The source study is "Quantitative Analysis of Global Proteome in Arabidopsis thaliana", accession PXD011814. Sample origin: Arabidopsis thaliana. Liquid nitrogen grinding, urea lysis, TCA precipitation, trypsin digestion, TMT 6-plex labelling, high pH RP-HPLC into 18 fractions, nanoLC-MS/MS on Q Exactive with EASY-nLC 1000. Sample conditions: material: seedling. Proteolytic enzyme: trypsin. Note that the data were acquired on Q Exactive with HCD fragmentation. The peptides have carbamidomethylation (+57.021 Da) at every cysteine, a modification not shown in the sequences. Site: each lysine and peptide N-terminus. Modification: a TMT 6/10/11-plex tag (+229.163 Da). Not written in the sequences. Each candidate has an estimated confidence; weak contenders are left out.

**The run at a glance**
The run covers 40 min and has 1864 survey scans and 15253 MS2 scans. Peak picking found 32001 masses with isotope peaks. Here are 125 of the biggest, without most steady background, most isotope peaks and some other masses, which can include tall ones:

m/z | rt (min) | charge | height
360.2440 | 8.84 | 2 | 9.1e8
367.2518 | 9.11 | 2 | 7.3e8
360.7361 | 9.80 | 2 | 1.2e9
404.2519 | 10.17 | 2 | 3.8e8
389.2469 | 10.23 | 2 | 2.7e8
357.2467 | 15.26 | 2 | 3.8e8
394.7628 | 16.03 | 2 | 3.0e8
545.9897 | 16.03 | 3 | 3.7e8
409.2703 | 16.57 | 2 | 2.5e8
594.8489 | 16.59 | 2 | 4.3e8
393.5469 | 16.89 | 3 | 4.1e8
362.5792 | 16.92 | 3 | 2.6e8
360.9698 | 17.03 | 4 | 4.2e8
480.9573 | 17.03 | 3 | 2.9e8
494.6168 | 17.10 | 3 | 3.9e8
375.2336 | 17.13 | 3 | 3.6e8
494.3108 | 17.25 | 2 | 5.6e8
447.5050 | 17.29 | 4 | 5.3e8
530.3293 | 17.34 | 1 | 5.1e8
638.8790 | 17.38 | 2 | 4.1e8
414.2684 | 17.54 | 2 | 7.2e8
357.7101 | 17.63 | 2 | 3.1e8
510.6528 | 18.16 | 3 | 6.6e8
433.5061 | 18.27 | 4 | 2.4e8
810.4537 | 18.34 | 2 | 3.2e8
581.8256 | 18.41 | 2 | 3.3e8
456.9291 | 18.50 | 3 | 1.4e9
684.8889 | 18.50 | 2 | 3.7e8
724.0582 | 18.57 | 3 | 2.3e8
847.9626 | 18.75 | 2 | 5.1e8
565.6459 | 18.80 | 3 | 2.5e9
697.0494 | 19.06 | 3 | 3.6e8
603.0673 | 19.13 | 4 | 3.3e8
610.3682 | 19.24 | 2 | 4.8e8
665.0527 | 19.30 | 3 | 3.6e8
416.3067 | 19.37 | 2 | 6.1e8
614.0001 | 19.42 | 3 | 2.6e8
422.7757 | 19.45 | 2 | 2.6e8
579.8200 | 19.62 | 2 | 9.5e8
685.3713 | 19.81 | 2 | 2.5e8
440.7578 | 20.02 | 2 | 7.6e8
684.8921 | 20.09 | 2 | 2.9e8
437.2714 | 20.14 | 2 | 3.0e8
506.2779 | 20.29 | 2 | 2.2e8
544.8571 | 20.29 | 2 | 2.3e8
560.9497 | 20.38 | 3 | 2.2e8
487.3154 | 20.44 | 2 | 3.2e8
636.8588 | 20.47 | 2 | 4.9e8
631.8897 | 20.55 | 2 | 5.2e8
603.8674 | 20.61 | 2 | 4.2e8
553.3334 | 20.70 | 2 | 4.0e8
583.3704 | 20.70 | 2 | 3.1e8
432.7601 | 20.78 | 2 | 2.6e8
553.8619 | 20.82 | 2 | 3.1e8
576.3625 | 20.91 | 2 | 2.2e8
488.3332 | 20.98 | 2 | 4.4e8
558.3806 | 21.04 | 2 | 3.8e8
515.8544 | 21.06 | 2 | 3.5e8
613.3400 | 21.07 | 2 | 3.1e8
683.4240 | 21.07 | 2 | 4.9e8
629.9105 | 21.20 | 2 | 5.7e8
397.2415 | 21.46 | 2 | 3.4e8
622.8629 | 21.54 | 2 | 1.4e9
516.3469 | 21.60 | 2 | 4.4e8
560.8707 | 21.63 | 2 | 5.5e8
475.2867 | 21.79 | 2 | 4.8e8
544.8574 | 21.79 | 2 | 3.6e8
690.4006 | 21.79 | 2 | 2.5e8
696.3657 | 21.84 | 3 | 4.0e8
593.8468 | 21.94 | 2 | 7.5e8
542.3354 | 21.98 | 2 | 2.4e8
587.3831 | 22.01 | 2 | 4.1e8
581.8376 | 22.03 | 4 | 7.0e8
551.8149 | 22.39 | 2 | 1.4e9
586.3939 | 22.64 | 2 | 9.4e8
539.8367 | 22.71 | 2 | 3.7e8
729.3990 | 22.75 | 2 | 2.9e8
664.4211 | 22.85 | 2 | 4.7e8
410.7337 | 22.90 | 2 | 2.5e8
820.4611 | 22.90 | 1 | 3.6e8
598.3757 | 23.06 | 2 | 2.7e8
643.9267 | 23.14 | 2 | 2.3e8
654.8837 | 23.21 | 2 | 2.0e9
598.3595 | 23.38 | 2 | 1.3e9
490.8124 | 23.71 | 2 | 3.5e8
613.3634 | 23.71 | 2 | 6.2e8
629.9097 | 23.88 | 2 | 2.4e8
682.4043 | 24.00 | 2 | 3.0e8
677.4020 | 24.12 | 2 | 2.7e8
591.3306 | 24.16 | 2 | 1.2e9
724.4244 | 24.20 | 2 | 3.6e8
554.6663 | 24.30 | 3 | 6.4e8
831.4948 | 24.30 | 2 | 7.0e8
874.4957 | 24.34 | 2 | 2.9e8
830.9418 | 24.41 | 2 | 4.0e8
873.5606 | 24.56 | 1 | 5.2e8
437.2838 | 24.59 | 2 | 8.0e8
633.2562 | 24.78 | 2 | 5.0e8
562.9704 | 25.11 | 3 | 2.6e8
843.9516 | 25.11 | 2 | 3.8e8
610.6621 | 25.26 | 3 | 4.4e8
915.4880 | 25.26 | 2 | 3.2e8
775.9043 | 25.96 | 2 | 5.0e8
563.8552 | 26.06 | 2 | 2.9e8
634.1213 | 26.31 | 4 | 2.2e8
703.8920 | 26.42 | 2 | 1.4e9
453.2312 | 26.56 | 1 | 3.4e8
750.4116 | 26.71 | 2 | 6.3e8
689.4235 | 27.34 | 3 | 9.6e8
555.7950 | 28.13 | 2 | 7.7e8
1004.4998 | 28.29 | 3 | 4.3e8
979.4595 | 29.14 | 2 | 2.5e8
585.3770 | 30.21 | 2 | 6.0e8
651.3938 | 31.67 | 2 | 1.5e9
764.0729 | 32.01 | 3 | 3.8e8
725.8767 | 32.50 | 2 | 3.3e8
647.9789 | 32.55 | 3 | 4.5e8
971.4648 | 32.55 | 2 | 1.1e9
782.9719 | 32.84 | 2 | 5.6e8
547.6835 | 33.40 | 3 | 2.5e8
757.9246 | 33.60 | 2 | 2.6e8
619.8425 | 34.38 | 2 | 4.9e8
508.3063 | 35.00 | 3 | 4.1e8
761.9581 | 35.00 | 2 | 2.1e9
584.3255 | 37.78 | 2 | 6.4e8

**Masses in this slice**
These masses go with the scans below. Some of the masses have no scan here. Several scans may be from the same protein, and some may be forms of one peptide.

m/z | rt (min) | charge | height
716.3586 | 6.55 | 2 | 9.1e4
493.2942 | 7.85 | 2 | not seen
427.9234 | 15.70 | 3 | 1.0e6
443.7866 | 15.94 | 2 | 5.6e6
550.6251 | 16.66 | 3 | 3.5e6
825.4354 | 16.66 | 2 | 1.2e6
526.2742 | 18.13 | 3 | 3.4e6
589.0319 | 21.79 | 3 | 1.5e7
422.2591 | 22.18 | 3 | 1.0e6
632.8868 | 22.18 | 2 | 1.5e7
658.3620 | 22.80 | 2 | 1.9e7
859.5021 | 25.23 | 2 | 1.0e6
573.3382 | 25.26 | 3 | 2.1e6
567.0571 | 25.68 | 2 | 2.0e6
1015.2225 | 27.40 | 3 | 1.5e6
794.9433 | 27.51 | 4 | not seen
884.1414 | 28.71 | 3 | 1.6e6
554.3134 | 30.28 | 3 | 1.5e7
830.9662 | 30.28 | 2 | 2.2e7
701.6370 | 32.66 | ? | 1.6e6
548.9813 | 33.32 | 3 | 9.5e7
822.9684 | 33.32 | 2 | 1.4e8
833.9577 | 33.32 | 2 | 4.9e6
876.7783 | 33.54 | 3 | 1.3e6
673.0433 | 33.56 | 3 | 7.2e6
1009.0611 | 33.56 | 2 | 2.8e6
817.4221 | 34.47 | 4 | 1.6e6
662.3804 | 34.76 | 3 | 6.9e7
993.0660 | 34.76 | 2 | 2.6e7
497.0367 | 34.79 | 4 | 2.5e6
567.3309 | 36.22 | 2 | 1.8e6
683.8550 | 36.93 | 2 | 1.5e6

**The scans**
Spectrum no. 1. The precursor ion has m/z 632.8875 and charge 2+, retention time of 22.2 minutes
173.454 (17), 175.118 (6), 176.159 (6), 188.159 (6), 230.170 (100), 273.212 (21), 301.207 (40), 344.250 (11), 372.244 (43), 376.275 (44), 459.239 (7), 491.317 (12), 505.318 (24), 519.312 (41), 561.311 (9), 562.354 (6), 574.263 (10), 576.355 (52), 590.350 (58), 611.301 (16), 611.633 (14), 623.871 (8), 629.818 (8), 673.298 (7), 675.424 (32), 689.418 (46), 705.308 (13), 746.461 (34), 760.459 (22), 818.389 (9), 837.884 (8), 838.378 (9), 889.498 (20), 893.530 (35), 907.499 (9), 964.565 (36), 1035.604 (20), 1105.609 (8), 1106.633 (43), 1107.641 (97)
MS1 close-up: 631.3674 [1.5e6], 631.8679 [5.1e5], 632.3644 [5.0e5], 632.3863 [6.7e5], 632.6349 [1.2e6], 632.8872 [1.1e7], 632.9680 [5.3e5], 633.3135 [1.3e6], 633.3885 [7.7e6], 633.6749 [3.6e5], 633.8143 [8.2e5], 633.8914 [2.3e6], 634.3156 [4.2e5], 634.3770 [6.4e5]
Fragment assignments:
- 230.170: intact tag
- 273.212: a1
- 301.207: b1
- 344.250: a2
- 372.244: b2
- 376.275: y1
- 491.317: a3
- 505.318: y2
- 519.312: b3
- 562.354: a4
- 576.355: y3
- 590.350: b4
- 675.424: y4
- 689.418: b5
- 746.461: y5
- 760.459: b6
- 889.498: b7
- 893.530: y6
- 964.565: y7
Likeliest peptide: AAFAVAEK, probability 0.99
Protein: Serine/threonine/tyrosine-protein kinase HT1 (HT1, Q2MHE4) (or a close relative)

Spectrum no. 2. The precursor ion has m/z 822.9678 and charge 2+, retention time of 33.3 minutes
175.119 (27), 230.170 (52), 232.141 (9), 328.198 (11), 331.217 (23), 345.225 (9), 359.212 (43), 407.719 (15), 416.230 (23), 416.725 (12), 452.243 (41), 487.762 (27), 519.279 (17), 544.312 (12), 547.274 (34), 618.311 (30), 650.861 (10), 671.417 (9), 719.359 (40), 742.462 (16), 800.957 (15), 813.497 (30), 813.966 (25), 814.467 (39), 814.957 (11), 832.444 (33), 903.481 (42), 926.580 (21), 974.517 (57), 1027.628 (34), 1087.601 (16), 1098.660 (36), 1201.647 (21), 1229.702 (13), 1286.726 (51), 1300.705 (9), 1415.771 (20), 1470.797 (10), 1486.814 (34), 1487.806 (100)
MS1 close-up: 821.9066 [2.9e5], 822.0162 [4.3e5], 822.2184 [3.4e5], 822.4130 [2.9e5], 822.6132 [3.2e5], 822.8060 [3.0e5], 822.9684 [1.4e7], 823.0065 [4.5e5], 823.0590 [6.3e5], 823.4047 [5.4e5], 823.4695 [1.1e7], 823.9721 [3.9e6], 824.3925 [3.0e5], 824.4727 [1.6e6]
Fragment assignments:
- 175.119: y1
- 230.170: intact tag
- 232.141: y2
- 328.198: y3-NH3
- 331.217: a1
- 345.225: y3
- 359.212: b1
- 416.230: b2
- 519.279: a3
- 547.274: b3
- 618.311: b4
- 671.417: y6
- 719.359: b5
- 742.462: y7
- 813.497: y8
- 813.966: p-H2O++
- 814.467: p-H2O++ iso1
- 832.444: b6
- 903.481: b7
- 926.580: y9
- 974.517: b8
- 1027.628: y10
- 1087.601: b9
- 1098.660: y11
- 1201.647: b10
- 1229.702: y12
- 1286.726: y13
- 1300.705: b11
Likeliest peptide: EGMATLAALNVLGR, probability 0.99
Protein: Glycerate dehydrogenase HPR, peroxisomal (HPR, Q9C9W5)

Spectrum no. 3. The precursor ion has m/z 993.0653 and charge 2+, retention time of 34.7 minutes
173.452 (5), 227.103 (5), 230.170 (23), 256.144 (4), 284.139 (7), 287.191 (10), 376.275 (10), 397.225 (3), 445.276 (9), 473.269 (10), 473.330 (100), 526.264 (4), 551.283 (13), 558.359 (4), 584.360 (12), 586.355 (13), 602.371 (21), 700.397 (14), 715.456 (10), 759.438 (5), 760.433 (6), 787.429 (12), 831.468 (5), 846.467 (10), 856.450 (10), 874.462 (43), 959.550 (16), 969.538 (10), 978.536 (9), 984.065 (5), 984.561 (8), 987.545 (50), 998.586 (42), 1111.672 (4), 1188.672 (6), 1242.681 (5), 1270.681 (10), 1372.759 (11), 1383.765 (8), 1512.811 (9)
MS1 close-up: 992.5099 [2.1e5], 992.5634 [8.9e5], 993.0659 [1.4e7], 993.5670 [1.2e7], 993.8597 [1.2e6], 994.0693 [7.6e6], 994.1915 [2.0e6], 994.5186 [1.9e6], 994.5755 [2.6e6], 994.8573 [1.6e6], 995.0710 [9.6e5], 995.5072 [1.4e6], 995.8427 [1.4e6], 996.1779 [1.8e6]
Fragment assignments:
- 227.103: int. EP
- 230.170: intact tag
- 256.144: int. PW-CO
- 284.139: int. PW
- 287.191: b1
- 376.275: y1
- 397.225: int. LPW
- 445.276: a2
- 473.269: b2
- 473.330: y2
- 526.264: int. PWIE
- 558.359: a3
- 584.360: y3-H2O
- 586.355: b3
- 602.371: y3
- 700.397: b4
- 715.456: y4
- 759.438: a5
- 787.429: b5
- 846.467: a6
- 856.450: b6-H2O
- 874.462: b6
- 959.550: a7
- 969.538: b7-H2O
- 984.065: p-H2O++
- 984.561: p-NH3++
- 987.545: b7
- 998.586: y6
- 1111.672: y7
- 1242.681: a9
- 1270.681: b9
- 1383.765: b10
- 1512.811: b11
Likeliest peptide: GWLNSSLPWIEPK, probability 0.99
Protein: Rhodanese-like domain-containing protein 4, chloroplastic (STR4, Q9M158)

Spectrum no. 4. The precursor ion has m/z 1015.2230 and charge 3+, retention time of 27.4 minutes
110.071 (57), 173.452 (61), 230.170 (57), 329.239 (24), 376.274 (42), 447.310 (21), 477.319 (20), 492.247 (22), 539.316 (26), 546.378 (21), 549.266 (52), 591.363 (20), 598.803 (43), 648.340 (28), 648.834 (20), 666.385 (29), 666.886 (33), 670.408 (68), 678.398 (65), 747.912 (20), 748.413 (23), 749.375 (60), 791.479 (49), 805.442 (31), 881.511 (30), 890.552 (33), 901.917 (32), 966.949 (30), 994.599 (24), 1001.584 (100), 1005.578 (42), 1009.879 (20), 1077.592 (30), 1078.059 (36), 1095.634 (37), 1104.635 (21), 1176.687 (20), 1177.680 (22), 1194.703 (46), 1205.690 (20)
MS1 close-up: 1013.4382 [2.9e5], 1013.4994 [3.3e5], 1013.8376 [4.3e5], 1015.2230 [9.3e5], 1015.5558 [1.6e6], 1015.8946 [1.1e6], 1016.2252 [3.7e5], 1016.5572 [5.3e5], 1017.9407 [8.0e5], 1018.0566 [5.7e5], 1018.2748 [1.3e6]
Fragment assignments:
- 110.071: Imm-H
- 230.170: intact tag
- 329.239: b1
- 376.274: y1
- 477.319: y2
- 591.363: y3
- 666.385: b10++
- 666.886: b10++ iso1
- 670.408: b4
- 678.398: y4
- 747.912: b11++
- 748.413: b11++ iso1
- 791.479: y5
- 881.511: b6
- 890.552: y6
- 994.599: b7
- 1005.578: y7
- 1095.634: b8
- 1104.635: y8
- 1176.687: b9-H2O
- 1177.680: b9-NH3
- 1194.703: b9
- 1205.690: y9
Likeliest peptide: VINNPNITVHYNTETVDVLSNTK, probability 0.99
Protein: NADPH-dependent thioredoxin reductase 3 (NTRC, O22229)

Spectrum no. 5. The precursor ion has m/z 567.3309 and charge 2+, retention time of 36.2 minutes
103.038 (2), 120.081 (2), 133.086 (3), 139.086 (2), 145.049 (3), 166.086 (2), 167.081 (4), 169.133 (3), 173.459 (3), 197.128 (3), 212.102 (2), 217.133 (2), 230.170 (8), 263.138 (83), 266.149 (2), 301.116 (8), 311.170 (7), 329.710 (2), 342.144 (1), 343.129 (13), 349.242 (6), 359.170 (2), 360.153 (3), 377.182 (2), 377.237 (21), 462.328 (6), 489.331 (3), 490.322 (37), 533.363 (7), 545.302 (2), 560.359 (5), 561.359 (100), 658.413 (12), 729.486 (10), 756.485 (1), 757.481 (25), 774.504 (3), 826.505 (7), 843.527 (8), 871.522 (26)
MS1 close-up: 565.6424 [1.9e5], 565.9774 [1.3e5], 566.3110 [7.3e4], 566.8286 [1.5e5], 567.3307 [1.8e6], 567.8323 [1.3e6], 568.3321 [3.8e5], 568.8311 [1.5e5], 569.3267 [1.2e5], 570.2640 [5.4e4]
Fragment assignments:
- 120.081: Imm-F
- 166.086: y1
- 169.133: int. PV-CO
- 197.128: int. PV
- 212.102: int. NP
- 230.170: intact tag
- 263.138: y2
- 311.170: int. PVN
- 349.242: a1
- 359.170: y3-H2O
- 360.153: y3-NH3
- 377.182: y3
- 377.237: b1
- 462.328: a2
- 490.322: b2
- 533.363: a3
- 561.359: b3
- 658.413: b4
- 729.486: a5
- 757.481: b5
- 843.527: a6
- 871.522: b6
Likeliest peptide: FLAPVNPF, probability 0.99
Protein: Probable pectate lyase 8 (At3g07010, Q9M8Z8)

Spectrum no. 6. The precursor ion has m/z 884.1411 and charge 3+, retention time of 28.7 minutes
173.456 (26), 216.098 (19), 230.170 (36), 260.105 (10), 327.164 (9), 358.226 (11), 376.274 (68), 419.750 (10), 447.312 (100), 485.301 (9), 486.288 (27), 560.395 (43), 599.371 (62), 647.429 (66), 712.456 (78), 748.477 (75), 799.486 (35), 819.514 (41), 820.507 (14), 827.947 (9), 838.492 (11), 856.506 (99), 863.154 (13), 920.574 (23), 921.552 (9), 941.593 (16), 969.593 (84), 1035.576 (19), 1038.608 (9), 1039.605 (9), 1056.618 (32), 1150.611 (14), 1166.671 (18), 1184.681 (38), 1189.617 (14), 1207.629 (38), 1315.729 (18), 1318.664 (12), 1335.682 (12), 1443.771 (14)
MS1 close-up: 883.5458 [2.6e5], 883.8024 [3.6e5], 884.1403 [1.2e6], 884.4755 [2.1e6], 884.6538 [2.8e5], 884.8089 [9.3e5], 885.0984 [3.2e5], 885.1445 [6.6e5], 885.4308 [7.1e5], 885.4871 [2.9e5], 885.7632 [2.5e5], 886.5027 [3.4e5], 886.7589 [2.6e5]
Fragment assignments:
- 216.098: int. SQ
- 230.170: intact tag
- 260.105: int. QM
- 358.226: b1
- 376.274: y1
- 447.312: y2
- 486.288: b2
- 560.395: y3
- 599.371: b3
- 647.429: y4
- 712.456: b4
- 748.477: y5
- 799.486: b5
- 819.514: y6
- 838.492: b6-H2O
- 856.506: b6
- 920.574: y7
- 941.593: a7
- 969.593: b7
- 1035.576: y8
- 1038.608: b8-H2O
- 1039.605: b8-NH3
- 1056.618: b8
- 1150.611: y9
- 1166.671: b9-H2O
- 1184.681: b9
- 1189.617: y10-H2O
- 1207.629: y10
- 1315.729: b10
- 1318.664: y11-NH3
- 1335.682: y11
- 1443.771: b11
Likeliest peptide: QQLISGISQMQGDDTATSLAK, probability 0.99
Protein: T10O22.24 (Q9LM23)

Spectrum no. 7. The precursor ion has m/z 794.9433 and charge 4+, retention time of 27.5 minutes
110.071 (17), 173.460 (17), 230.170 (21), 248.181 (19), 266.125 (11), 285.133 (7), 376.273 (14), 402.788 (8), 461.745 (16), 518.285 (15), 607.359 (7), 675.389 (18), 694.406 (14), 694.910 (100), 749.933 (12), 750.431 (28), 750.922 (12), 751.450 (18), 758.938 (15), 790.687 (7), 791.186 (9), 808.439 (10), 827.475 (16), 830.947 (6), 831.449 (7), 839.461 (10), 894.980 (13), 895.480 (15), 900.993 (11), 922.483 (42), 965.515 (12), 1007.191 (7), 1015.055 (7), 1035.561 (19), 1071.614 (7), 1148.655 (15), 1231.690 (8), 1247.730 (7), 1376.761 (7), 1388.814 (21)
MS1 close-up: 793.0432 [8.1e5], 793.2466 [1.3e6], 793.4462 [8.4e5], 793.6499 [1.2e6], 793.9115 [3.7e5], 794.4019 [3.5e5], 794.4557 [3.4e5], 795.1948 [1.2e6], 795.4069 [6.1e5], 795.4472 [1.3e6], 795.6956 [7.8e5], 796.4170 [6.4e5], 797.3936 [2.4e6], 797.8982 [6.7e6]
Fragment assignments:
- 110.071: Imm-H
- 230.170: intact tag
- 266.125: int. HQ
- 285.133: int. FH
- 376.273: y1
- 402.788: y3++
- 607.359: b3
- 694.406: b4
- 694.910: y8++
- 749.933: y9-H2O++
- 750.431: y9-NH3++
- 758.938: y9++
- 790.687: p-NH3++++
- 808.439: b5
- 827.475: y10++
- 830.947: b12++
- 831.449: b12++ iso1
- 894.980: b13++
- 895.480: b13++ iso1
- 900.993: y11++
- 922.483: b6
- 965.515: y12++
- 1015.055: y13++
- 1035.561: b7
- 1071.614: y14++
- 1148.655: b8
- 1247.730: b9
- 1376.761: b10
- 1388.814: y8
Likeliest peptide: YLTSNNLLVEFHQPQTEEAKK, probability 0.99
Protein: NADPH-dependent thioredoxin reductase 3 (NTRC, O22229)

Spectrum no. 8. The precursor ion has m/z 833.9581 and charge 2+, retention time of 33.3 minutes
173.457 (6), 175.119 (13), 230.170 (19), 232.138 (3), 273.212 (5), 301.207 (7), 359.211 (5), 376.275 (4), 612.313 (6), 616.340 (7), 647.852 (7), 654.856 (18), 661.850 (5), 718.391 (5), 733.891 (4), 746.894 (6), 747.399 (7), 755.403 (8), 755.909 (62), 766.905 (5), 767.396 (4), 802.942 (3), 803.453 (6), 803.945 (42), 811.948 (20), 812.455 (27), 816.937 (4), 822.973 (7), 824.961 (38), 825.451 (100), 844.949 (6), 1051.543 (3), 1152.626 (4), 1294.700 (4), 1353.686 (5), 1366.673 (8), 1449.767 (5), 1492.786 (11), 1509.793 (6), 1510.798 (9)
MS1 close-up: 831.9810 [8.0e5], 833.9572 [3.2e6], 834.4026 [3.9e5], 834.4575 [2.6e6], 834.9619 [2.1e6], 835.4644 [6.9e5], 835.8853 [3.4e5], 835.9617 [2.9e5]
Fragment assignments: no assignments
Likeliest peptide: not identified

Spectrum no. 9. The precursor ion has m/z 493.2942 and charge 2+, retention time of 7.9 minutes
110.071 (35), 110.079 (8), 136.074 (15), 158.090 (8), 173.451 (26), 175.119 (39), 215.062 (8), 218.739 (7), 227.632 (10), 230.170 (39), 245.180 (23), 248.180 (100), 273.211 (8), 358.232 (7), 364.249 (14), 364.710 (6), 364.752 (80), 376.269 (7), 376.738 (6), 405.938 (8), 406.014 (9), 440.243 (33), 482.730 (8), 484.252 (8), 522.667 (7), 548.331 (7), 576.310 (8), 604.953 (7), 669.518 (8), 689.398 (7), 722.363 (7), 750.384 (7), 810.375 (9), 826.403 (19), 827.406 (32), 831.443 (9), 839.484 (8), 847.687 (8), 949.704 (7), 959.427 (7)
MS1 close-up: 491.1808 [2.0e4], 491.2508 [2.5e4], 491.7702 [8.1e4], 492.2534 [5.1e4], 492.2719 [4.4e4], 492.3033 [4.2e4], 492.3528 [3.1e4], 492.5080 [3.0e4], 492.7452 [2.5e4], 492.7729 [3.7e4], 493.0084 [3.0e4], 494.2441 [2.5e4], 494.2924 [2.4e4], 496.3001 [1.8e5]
Fragment assignments: no assignments
Likeliest peptide: unknown

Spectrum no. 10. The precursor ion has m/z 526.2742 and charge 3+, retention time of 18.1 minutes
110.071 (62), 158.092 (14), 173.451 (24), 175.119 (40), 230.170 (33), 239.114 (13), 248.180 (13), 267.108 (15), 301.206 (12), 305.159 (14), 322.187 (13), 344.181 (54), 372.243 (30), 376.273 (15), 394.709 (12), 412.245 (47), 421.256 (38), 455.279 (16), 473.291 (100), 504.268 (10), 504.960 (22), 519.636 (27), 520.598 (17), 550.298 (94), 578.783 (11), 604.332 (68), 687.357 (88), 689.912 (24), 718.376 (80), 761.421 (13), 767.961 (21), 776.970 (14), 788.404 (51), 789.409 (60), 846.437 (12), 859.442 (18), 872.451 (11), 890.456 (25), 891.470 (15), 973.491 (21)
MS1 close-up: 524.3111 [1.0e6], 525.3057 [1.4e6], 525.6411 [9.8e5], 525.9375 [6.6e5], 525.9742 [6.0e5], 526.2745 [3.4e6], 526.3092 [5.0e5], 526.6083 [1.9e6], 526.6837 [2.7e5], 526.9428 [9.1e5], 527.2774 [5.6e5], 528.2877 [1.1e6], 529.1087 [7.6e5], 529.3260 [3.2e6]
Fragment assignments:
- 110.071: Imm-H
- 158.092: y1-NH3
- 175.119: y1
- 230.170: intact tag
- 239.114: int. TH
- 267.108: int. HE
- 301.206: b1
- 305.159: y2-NH3
- 322.187: y2
- 344.181: y5++
- 372.243: b2
- 394.709: y6++
- 421.256: y3
- 455.279: b3-H2O
- 473.291: b3
- 520.598: p-NH3+++
- 550.298: y4
- 578.783: b9++
- 604.332: b4
- 687.357: y5
- 718.376: b5
- 761.421: a6
- 788.404: y6
- 789.409: b6
- 859.442: y7
- 872.451: b7-H2O
- 890.456: b7
- 973.491: y8
Likeliest peptide: AATMNATHEVFR, probability 0.99
Protein: Inorganic phosphate transporter 1-1 (PHT1-1, Q8VYM2) (or a close relative)

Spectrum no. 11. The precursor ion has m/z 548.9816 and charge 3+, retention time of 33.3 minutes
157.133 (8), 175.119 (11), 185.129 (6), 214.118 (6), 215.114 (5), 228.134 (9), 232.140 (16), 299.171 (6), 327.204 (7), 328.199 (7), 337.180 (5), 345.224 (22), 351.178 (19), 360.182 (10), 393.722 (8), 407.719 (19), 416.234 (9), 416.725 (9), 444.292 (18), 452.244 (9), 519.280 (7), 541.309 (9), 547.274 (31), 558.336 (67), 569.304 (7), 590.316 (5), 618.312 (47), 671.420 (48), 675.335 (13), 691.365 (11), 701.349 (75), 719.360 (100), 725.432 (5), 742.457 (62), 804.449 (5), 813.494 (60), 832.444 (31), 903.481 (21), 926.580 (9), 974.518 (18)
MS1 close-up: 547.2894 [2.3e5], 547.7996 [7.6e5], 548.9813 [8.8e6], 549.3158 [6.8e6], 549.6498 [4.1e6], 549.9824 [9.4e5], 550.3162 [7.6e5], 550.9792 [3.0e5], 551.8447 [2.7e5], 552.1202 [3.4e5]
Same neutral mass as scan 2, at another charge and at about the same time. Shared peaks include scan 2's b8, y1, y2, y3, y6, y7, y8 and y9.
Fragment assignments:
- 157.133: int. LA-CO
- 175.119: y1
- 185.129: int. LA
- 214.118: int. NV
- 215.114: y2-NH3
- 228.134: int. LN
- 232.140: y2
- 299.171: int. ALN
- 327.204: int. LNV
- 328.199: y3-NH3
- 345.224: y3
- 416.234: b2
- 444.292: y4
- 519.280: a3
- 541.309: y5-NH3
- 547.274: b3
- 558.336: y5
- 590.316: a4
- 618.312: b4
- 671.420: y6
- 691.365: a5
- 701.349: b5-H2O
- 719.360: b5
- 725.432: y7-NH3
- 742.457: y7
- 804.449: a6
- 813.494: y8
- 832.444: b6
- 903.481: b7
- 926.580: y9
- 974.518: b8
Likeliest peptide: EGMATLAALNVLGR, probability 0.99
Protein: Glycerate dehydrogenase HPR, peroxisomal (HPR, Q9C9W5)

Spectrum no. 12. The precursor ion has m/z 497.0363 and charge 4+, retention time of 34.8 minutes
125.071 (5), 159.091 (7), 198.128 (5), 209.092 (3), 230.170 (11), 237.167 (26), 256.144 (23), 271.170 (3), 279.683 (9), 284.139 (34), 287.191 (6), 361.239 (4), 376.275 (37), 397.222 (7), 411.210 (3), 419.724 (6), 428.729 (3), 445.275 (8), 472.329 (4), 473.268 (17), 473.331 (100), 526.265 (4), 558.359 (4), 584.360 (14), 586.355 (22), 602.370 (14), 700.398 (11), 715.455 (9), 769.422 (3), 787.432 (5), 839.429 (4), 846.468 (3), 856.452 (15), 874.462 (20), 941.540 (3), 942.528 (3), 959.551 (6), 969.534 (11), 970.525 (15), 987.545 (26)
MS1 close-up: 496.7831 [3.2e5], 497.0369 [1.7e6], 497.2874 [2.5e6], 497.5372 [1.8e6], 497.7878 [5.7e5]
The same neutral mass as scan 3, at another charge and at about the same time. The peaks in common include scan 3's b4, b5, b6, b7, y1, y2, y3 and y4.
Fragment assignments:
- 159.091: Imm-W
- 230.170: intact tag
- 237.167: y2++
- 256.144: int. PW-CO
- 284.139: int. PW
- 287.191: b1
- 376.275: y1
- 397.222: int. LPW
- 445.275: a2
- 473.268: b2
- 473.331: y2
- 526.265: int. PWIE
- 558.359: a3
- 584.360: y3-H2O
- 586.355: b3
- 602.370: y3
- 700.398: b4
- 715.455: y4
- 769.422: b5-H2O
- 787.432: b5
- 846.468: a6
- 856.452: b6-H2O
- 874.462: b6
- 959.551: a7
- 969.534: b7-H2O
- 970.525: b7-NH3
- 987.545: b7
Likeliest peptide: GWLNSSLPWIEPK, probability 0.99
Protein: Rhodanese-like domain-containing protein 4, chloroplastic (STR4, Q9M158)

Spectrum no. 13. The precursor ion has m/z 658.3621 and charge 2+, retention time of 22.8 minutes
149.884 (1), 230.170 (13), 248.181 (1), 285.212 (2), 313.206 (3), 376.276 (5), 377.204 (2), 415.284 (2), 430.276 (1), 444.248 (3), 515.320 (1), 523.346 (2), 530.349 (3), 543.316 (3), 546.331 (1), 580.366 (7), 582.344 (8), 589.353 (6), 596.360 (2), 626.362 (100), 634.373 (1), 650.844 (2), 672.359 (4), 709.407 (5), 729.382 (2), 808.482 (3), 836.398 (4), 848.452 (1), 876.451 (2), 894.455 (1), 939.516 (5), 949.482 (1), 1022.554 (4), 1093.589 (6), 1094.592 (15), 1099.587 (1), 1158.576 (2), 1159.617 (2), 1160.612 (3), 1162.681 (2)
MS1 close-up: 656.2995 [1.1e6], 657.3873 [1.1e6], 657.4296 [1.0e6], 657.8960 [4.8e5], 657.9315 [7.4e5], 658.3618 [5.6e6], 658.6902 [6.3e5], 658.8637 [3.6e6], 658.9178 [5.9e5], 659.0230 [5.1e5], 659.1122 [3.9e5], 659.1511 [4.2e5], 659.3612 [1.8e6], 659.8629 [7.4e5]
Fragment assignments:
- 230.170: intact tag
- 376.276: y1
- 377.204: b1
- 444.248: b2-CH4SO
- 523.346: y2
- 543.316: b3-CH4SO
- 580.366: y3
- 626.362: p-CH4SO++
- 672.359: b4-CH4SO
- 709.407: y4
- 729.382: b5-CH4SO
- 808.482: y5
- 876.451: b6-CH4SO
- 939.516: y6
Likeliest peptide: M(+15.99)MVEGFK, probability 0.90
Protein: Glycerate dehydrogenase HPR, peroxisomal (HPR, Q9C9W5)

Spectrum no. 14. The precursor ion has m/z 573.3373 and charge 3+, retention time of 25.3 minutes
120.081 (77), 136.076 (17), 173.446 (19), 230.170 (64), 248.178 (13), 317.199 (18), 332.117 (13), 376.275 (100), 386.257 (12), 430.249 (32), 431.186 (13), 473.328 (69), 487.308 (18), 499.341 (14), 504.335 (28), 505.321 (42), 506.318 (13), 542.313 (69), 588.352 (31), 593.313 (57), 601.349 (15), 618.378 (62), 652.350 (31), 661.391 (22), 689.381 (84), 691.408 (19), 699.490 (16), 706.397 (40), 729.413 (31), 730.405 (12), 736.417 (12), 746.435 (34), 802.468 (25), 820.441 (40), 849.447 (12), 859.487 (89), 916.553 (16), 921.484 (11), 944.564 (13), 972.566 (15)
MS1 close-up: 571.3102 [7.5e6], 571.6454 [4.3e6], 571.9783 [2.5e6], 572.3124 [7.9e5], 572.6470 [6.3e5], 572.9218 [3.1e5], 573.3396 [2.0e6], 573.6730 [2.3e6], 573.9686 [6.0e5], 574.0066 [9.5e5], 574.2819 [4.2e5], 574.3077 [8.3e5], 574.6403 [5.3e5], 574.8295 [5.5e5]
Fragment assignments:
- 120.081: Imm-F
- 230.170: intact tag
- 317.199: b1
- 376.275: y1
- 386.257: a2
- 487.308: y2-NH3
- 504.335: y2
- 542.313: b3
- 601.349: y3-NH3
- 618.378: y3
- 661.391: a4
- 689.381: b4
- 729.413: y4-NH3
- 746.435: y4
- 802.468: b5
- 859.487: b6
- 972.566: b7
Likeliest peptide: SPQFLGLQNQK, probability 0.99
Protein: Subtilisin-like protease SBT1.6 (SBT1.6, O49607)

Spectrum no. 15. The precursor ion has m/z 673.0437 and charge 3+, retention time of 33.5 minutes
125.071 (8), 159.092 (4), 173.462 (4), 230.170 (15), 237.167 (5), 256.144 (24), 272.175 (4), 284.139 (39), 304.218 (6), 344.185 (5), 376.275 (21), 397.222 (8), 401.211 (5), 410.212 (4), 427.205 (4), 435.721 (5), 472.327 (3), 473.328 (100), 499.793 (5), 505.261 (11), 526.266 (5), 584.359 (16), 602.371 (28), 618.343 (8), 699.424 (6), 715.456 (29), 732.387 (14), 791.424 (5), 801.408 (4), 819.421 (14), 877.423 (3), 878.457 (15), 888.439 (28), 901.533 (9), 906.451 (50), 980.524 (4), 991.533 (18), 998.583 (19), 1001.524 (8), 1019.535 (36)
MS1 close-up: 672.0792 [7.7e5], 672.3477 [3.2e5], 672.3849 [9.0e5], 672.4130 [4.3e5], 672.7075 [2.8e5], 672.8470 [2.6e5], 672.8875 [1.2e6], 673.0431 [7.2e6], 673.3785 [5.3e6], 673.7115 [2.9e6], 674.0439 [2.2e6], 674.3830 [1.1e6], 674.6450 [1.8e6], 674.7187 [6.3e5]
Relative to scan 12, this peptide measures about 31.99 Da heavier. The peaks in common include that scan's y1, y2, y2++, y3 and y4. Moved by the same mass: that scan's b2 to 505.261, b3 to 618.343, b4 to 732.387, b5 to 819.421, b6 to 906.451.
Fragment assignments:
- 159.092: Imm-W
- 230.170: intact tag
- 237.167: y2++
- 256.144: int. PW-CO
- 284.139: int. PW
- 376.275: y1
- 397.222: int. LPW
- 473.328: y2
- 499.793: y6++
- 505.261: b2
- 526.266: int. PWIE
- 584.359: y3-H2O
- 602.371: y3
- 618.343: b3
- 715.456: y4
- 732.387: b4
- 791.424: a5
- 801.408: b5-H2O
- 819.421: b5
- 878.457: a6
- 888.439: b6-H2O
- 901.533: y5
- 906.451: b6
- 991.533: a7
- 998.583: y6
- 1001.524: b7-H2O
- 1019.535: b7
Likeliest peptide: GW(+31.99)LNSSLPWIEPK, probability 0.90
Protein: Rhodanese-like domain-containing protein 4, chloroplastic (STR4, Q9M158)

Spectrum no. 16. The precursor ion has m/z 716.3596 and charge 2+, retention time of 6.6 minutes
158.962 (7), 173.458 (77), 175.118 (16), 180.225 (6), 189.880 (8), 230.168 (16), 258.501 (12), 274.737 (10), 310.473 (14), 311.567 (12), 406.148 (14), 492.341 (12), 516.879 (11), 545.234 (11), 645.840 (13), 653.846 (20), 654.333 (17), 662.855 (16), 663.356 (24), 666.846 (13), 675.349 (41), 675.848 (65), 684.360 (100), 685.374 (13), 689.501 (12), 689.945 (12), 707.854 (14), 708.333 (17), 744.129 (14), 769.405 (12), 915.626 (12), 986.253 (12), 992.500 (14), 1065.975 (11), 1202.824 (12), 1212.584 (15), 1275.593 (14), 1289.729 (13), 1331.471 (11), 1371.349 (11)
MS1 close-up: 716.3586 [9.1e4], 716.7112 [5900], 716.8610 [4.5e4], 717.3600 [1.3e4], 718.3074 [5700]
Fragment assignments: no assignments
Likeliest peptide: not identified

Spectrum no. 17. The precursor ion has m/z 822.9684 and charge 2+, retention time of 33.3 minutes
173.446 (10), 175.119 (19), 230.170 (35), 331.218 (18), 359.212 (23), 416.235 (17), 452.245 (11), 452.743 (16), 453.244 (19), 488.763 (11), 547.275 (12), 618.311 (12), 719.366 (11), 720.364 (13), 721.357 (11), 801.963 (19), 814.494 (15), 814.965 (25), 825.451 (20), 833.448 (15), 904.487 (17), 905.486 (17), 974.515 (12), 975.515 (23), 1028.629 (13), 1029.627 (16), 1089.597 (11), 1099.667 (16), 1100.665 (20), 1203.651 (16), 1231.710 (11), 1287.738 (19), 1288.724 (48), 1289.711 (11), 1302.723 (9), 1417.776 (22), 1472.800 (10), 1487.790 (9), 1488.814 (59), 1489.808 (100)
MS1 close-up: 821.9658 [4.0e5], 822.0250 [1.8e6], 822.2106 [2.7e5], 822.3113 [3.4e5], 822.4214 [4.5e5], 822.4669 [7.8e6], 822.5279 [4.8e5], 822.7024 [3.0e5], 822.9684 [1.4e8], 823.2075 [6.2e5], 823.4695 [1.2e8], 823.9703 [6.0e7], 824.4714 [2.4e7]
The same neutral mass as scan 11, at another charge and at about the same time. The peaks in common include scan 11's b2, b3, b4, b5, b8 and y1.
Fragment assignments:
- 175.119: y1
- 230.170: intact tag
- 331.218: a1
- 359.212: b1
- 416.235: b2
- 547.275: b3
- 618.311: b4
- 719.366: b5
- 974.515: b8
Likeliest peptide: EGMATLAALNVLGR, probability 0.99
Protein: Glycerate dehydrogenase HPR, peroxisomal (HPR, Q9C9W5)

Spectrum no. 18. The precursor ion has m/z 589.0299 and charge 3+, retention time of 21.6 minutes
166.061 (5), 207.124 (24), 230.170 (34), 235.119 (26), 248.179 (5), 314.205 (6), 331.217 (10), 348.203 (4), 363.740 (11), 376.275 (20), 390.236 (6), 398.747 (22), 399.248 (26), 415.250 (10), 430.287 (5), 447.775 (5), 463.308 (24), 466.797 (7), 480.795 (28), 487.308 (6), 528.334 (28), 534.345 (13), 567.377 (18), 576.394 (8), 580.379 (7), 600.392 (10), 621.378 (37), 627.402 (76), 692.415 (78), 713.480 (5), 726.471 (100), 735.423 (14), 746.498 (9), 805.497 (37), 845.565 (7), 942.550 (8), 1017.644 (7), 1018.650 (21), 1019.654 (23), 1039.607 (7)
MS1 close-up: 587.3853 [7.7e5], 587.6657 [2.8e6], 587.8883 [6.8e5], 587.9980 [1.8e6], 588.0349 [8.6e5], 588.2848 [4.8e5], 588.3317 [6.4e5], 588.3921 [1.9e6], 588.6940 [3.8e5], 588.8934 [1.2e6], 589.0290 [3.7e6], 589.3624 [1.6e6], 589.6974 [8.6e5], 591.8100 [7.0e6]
Fragment assignments:
- 207.124: int. PH-CO
- 230.170: intact tag
- 235.119: int. PH
- 348.203: int. PHI
- 376.275: y1
- 415.250: b2
- 463.308: y2
- 480.795: b7++
- 528.334: b3
- 534.345: y3
- 621.378: y4
- 627.402: b4
- 692.415: y5
- 726.471: b5
- 805.497: y6
- 942.550: y7
- 1039.607: y8
Likeliest peptide: NAIVVPHIASASK, probability 0.99
Protein: Glycerate dehydrogenase HPR, peroxisomal (HPR, Q9C9W5)

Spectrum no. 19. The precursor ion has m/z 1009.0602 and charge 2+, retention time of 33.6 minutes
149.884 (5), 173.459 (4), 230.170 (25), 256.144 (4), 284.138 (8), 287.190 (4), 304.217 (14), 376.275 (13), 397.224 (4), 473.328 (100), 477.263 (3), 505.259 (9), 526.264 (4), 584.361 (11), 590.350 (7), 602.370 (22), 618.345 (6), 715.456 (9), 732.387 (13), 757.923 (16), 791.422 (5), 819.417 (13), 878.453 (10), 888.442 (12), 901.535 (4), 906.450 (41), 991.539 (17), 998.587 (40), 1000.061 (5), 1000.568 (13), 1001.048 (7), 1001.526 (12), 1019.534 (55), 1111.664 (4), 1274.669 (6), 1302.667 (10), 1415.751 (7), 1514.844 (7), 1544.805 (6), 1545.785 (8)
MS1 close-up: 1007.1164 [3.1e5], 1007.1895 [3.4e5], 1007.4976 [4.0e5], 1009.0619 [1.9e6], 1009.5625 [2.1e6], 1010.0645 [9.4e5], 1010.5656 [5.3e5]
The same neutral mass as scan 15, at another charge and at about the same time. Recurring here: scan 15's b6, b7, y1, y2, y3, y4, y5 and y6.
Fragment assignments:
- 230.170: intact tag
- 256.144: int. PW-CO
- 284.138: int. PW
- 287.190: b1
- 376.275: y1
- 397.224: int. LPW
- 473.328: y2
- 477.263: a2
- 505.259: b2
- 526.264: int. PWIE
- 584.361: y3-H2O
- 590.350: a3
- 602.370: y3
- 618.345: b3
- 715.456: y4
- 732.387: b4
- 791.422: a5
- 819.417: b5
- 878.453: a6
- 888.442: b6-H2O
- 901.535: y5
- 906.450: b6
- 991.539: a7
- 998.587: y6
- 1000.061: p-H2O++
- 1001.526: b7-H2O
- 1019.534: b7
- 1111.664: y7
- 1274.669: a9
- 1302.667: b9
- 1415.751: b10
- 1544.805: b11
Likeliest peptide: GW(+31.99)LNSSLPWIEPK, probability 0.90
Protein: Rhodanese-like domain-containing protein 4, chloroplastic (STR4, Q9M158)

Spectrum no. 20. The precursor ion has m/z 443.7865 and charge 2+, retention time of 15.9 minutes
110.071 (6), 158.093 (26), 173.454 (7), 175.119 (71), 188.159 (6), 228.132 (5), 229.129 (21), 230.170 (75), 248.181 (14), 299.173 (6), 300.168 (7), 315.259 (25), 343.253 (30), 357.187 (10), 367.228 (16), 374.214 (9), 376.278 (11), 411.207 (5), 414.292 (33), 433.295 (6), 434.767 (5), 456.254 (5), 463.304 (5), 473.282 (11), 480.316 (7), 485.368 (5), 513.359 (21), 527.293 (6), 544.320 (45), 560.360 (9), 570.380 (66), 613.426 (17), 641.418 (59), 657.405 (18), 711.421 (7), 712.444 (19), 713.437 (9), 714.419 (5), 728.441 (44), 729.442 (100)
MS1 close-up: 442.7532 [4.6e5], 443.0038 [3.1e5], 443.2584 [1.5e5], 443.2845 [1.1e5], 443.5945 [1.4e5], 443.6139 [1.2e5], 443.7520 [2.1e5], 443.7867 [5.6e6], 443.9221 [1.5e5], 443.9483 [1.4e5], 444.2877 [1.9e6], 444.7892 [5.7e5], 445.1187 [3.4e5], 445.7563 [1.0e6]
Fragment assignments:
- 158.093: y1-NH3
- 175.119: y1
- 228.132: int. AVG
- 229.129: y2-NH3
- 230.170: intact tag
- 299.173: int. AVGA
- 300.168: y3-NH3
- 315.259: a1
- 343.253: b1
- 357.187: y4-NH3
- 374.214: y4
- 414.292: b2
- 456.254: y5-NH3
- 473.282: y5
- 485.368: a3
- 513.359: b3
- 527.293: y6-NH3
- 544.320: y6
- 570.380: b4
- 613.426: a5
- 641.418: b5
Likeliest peptide: IAVGAAR, probability 0.95
Protein: Receptor-like cytoplasmic kinase 1 (CARK1, Q9LUT0) (or a close relative)

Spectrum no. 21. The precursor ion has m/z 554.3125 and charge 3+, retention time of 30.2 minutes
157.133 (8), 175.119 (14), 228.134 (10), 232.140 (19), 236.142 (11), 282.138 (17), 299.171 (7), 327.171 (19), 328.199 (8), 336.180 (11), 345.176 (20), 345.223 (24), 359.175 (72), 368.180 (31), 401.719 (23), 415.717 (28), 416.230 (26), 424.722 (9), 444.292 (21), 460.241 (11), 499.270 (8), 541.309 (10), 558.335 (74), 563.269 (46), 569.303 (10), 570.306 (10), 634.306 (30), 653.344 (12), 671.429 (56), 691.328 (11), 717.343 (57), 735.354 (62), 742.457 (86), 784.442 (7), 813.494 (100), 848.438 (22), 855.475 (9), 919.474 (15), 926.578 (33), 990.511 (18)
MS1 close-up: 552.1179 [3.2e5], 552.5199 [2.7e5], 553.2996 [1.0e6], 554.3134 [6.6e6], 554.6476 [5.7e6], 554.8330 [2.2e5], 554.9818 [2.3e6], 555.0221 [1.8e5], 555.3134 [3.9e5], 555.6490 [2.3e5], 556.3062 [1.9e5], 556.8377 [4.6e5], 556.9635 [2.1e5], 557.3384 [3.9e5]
Relative to scan 11, this peptide measures about 15.99 Da heavier. Shared peaks include scan 11's y1, y2, y3, y4, y5, y7, y8 and y9. Moved by the same mass: that scan's b3 to 563.269, b4 to 634.306, b5 to 735.354, b6 to 848.438, b7 to 919.474.
Fragment assignments:
- 175.119: y1
- 228.134: int. LN
- 232.140: y2
- 299.171: int. ALN
- 328.199: y3-NH3
- 345.223: y3
- 416.230: b2
- 444.292: y4
- 499.270: b3-CH4SO
- 541.309: y5-NH3
- 558.335: y5
- 563.269: b3
- 570.306: b4-CH4SO
- 634.306: b4
- 717.343: b5-H2O
- 735.354: b5
- 742.457: y7
- 784.442: b6-CH4SO
- 813.494: y8
- 848.438: b6
- 855.475: b7-CH4SO
- 919.474: b7
- 926.578: y9
- 990.511: b8
Likeliest peptide: EGM(+15.99)ATLAALNVLGR, probability 0.99
Protein: Glycerate dehydrogenase HPR, peroxisomal (HPR, Q9C9W5)

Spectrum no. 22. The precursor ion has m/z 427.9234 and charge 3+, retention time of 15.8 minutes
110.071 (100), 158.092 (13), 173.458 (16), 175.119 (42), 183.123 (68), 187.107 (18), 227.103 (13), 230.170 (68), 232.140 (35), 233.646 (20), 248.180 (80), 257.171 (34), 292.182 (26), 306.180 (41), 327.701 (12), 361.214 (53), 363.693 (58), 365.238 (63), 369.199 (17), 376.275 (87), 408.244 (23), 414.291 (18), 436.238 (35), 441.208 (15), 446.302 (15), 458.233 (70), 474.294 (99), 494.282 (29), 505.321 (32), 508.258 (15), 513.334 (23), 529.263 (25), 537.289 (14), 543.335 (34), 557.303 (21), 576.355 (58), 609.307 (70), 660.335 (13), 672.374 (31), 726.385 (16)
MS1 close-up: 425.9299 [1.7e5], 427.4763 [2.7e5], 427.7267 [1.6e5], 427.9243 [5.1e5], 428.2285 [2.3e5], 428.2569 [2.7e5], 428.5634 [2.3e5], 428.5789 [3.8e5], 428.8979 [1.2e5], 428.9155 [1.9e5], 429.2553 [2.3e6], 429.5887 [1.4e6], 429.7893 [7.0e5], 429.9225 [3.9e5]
Fragment assignments:
- 110.071: Imm-H
- 230.170: intact tag
- 257.171: y2++
- 361.214: y4-H2O++
- 376.275: y1
- 414.291: b2
- 513.334: y2
- 543.335: b3
- 672.374: b4
Likeliest peptide: ALEEPHK, probability 0.95
Protein: UBP1-associated protein 2A (UBA2A, Q9LES2) (or a close relative)

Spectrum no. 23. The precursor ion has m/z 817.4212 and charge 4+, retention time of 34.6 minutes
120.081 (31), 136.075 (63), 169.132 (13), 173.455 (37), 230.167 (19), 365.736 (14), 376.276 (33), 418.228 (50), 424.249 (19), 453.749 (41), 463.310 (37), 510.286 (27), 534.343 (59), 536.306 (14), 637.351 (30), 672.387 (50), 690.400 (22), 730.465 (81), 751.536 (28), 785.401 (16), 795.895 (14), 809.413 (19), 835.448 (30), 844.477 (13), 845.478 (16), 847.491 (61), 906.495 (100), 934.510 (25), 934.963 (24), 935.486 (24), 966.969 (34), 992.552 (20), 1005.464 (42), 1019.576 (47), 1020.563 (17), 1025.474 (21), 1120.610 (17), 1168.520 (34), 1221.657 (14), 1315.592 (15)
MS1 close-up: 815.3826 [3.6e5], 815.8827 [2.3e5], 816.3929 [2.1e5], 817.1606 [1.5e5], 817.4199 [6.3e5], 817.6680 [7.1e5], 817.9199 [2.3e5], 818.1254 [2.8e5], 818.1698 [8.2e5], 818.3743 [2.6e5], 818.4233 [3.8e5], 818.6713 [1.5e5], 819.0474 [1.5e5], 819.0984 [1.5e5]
Fragment assignments:
- 120.081: Imm-F
- 136.075: Imm-Y
- 365.736: y5++
- 376.276: y1
- 463.310: y2
- 534.343: y3
- 672.387: b4
- 730.465: y5
- 835.448: b5
- 845.478: y6
- 906.495: b6
- 934.963: y15-CH4SO++
- 966.969: y15++
- 992.552: y7
- 1019.576: b7
- 1120.610: y8
- 1221.657: b9
Likeliest peptide: NISQYAIMAIGM(+15.99)QVEDHQFDPVASK, probability 0.95
Protein: Glutathione S-transferase F2 (GSTF2, P46422)

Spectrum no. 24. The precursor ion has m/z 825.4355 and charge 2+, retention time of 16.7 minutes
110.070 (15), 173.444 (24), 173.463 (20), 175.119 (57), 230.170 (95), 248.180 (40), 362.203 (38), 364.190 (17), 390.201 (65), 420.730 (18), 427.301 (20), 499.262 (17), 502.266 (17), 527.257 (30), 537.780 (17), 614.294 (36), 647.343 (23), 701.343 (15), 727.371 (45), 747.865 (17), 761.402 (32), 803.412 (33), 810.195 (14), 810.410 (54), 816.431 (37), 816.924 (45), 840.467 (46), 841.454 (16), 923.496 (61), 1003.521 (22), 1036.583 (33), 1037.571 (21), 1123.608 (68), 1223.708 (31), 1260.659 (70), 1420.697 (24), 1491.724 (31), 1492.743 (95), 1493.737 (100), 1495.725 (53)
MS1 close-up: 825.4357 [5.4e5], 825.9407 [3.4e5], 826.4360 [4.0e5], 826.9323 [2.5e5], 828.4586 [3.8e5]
Fragment assignments:
- 110.070: Imm-H
- 175.119: y1
- 230.170: intact tag
- 362.203: a1
- 390.201: b1
- 499.262: a2
- 502.266: b6++
- 527.257: b2
- 537.780: b7++
- 614.294: b3
- 647.343: y7
- 727.371: b4
- 810.410: y8
- 816.431: p-H2O++
- 816.924: p-NH3++
- 840.467: b5
- 923.496: y9
- 1003.521: b6
- 1036.583: y10
- 1123.608: y11
- 1260.659: y12
Likeliest peptide: CHSIIYATGATAR, probability 0.99
Protein: NADPH-dependent thioredoxin reductase 3 (NTRC, O22229)

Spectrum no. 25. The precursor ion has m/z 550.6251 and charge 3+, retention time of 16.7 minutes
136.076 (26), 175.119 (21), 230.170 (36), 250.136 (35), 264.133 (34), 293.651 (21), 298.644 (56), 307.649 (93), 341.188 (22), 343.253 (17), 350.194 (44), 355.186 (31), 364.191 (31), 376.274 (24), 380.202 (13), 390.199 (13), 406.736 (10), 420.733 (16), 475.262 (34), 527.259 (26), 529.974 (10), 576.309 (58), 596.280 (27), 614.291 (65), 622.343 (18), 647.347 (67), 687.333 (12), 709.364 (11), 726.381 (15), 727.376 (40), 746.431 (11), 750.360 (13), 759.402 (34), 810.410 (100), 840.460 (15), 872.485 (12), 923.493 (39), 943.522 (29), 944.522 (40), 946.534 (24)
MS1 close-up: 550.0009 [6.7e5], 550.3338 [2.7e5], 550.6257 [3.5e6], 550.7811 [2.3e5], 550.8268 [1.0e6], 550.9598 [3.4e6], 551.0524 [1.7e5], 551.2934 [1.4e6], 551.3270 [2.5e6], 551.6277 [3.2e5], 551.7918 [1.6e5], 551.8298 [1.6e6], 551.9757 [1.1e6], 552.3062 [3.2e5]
Same neutral mass as scan 24, in a different charge state and at about the same time. Recurring here: scan 24's b2, b3, b4, b5, y1, y7, y8 and y9.
Fragment assignments:
- 136.076: Imm-Y
- 175.119: y1
- 230.170: intact tag
- 264.133: b2++
- 298.644: b3-H2O++
- 307.649: b3++
- 355.186: b4-H2O++
- 364.191: b4++
- 390.199: b1
- 420.733: b5++
- 475.262: y5
- 527.259: b2
- 576.309: y6
- 596.280: b3-H2O
- 614.291: b3
- 647.347: y7
- 709.364: b4-H2O
- 727.376: b4
- 810.410: y8
- 840.460: b5
- 923.493: y9
Likeliest peptide: CHSIIYATGATAR, probability 0.99
Protein: NADPH-dependent thioredoxin reductase 3 (NTRC, O22229)

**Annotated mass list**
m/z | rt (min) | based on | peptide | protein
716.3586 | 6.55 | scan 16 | no label | -
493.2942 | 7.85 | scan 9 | no label | -
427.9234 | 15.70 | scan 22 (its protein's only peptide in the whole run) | ALEEPHK | UBA2A (or a close relative) (rests on one peptide)
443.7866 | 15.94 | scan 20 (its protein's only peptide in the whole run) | IAVGAAR | CARK1 (or a close relative) (rests on one peptide)
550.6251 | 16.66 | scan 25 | CHSIIYATGATAR | NTRC
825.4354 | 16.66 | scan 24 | CHSIIYATGATAR | NTRC
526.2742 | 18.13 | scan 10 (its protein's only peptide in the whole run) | AATMNATHEVFR | PHT1-1 (or a close relative) (rests on one peptide)
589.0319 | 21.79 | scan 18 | NAIVVPHIASASK | HPR
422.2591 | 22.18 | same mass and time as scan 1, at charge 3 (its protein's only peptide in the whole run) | AAFAVAEK | HT1 (or a close relative) (rests on one peptide)
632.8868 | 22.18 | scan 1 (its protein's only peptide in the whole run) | AAFAVAEK | HT1 (or a close relative) (rests on one peptide)
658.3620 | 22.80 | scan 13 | M(+15.99)MVEGFK | HPR
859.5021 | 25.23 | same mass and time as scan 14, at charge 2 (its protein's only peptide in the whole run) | SPQFLGLQNQK | SBT1.6 (rests on one peptide)
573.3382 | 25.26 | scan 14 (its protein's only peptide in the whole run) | SPQFLGLQNQK | SBT1.6 (rests on one peptide)
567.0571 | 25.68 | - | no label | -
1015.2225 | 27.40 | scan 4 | VINNPNITVHYNTETVDVLSNTK | NTRC
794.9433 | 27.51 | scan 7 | YLTSNNLLVEFHQPQTEEAKK | NTRC
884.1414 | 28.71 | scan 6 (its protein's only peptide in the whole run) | QQLISGISQMQGDDTATSLAK | T10O22.24 (Q9LM23) (rests on one peptide)
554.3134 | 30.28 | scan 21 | EGM(+15.99)ATLAALNVLGR | HPR
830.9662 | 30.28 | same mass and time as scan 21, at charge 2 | EGM(+15.99)ATLAALNVLGR | HPR
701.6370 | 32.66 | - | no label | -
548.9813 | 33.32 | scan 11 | EGMATLAALNVLGR | HPR
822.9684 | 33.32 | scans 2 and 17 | EGMATLAALNVLGR | HPR
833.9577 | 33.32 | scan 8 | no label | -
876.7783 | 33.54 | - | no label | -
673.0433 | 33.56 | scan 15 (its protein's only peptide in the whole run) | GW(+31.99)LNSSLPWIEPK | STR4 (rests on one peptide)
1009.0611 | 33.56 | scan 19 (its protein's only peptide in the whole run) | GW(+31.99)LNSSLPWIEPK | STR4 (rests on one peptide)
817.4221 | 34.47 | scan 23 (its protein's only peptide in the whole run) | NISQYAIMAIGM(+15.99)QVEDHQFDPVASK | GSTF2 (rests on one peptide)
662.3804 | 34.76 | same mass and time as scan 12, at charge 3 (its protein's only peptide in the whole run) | GWLNSSLPWIEPK | STR4 (rests on one peptide)
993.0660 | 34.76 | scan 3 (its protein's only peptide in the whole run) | GWLNSSLPWIEPK | STR4 (rests on one peptide)
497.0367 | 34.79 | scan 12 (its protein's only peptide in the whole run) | GWLNSSLPWIEPK | STR4 (rests on one peptide)
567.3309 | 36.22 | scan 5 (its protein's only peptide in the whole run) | FLAPVNPF | At3g07010 (rests on one peptide)
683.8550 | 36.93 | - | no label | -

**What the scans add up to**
- Scans 2, 11, 13, 17, 18 and 21: 3 peptides of Glycerate dehydrogenase HPR, peroxisomal (HPR, Q9C9W5). These scans cover residues 183-189, 314-326 and 330-343 of its 386 residues.
- Scans 4, 7, 24 and 25: 3 peptides of NADPH-dependent thioredoxin reductase 3 (NTRC, O22229). These scans cover residues 187-199, 274-296 and 390-410 of its 529 residues.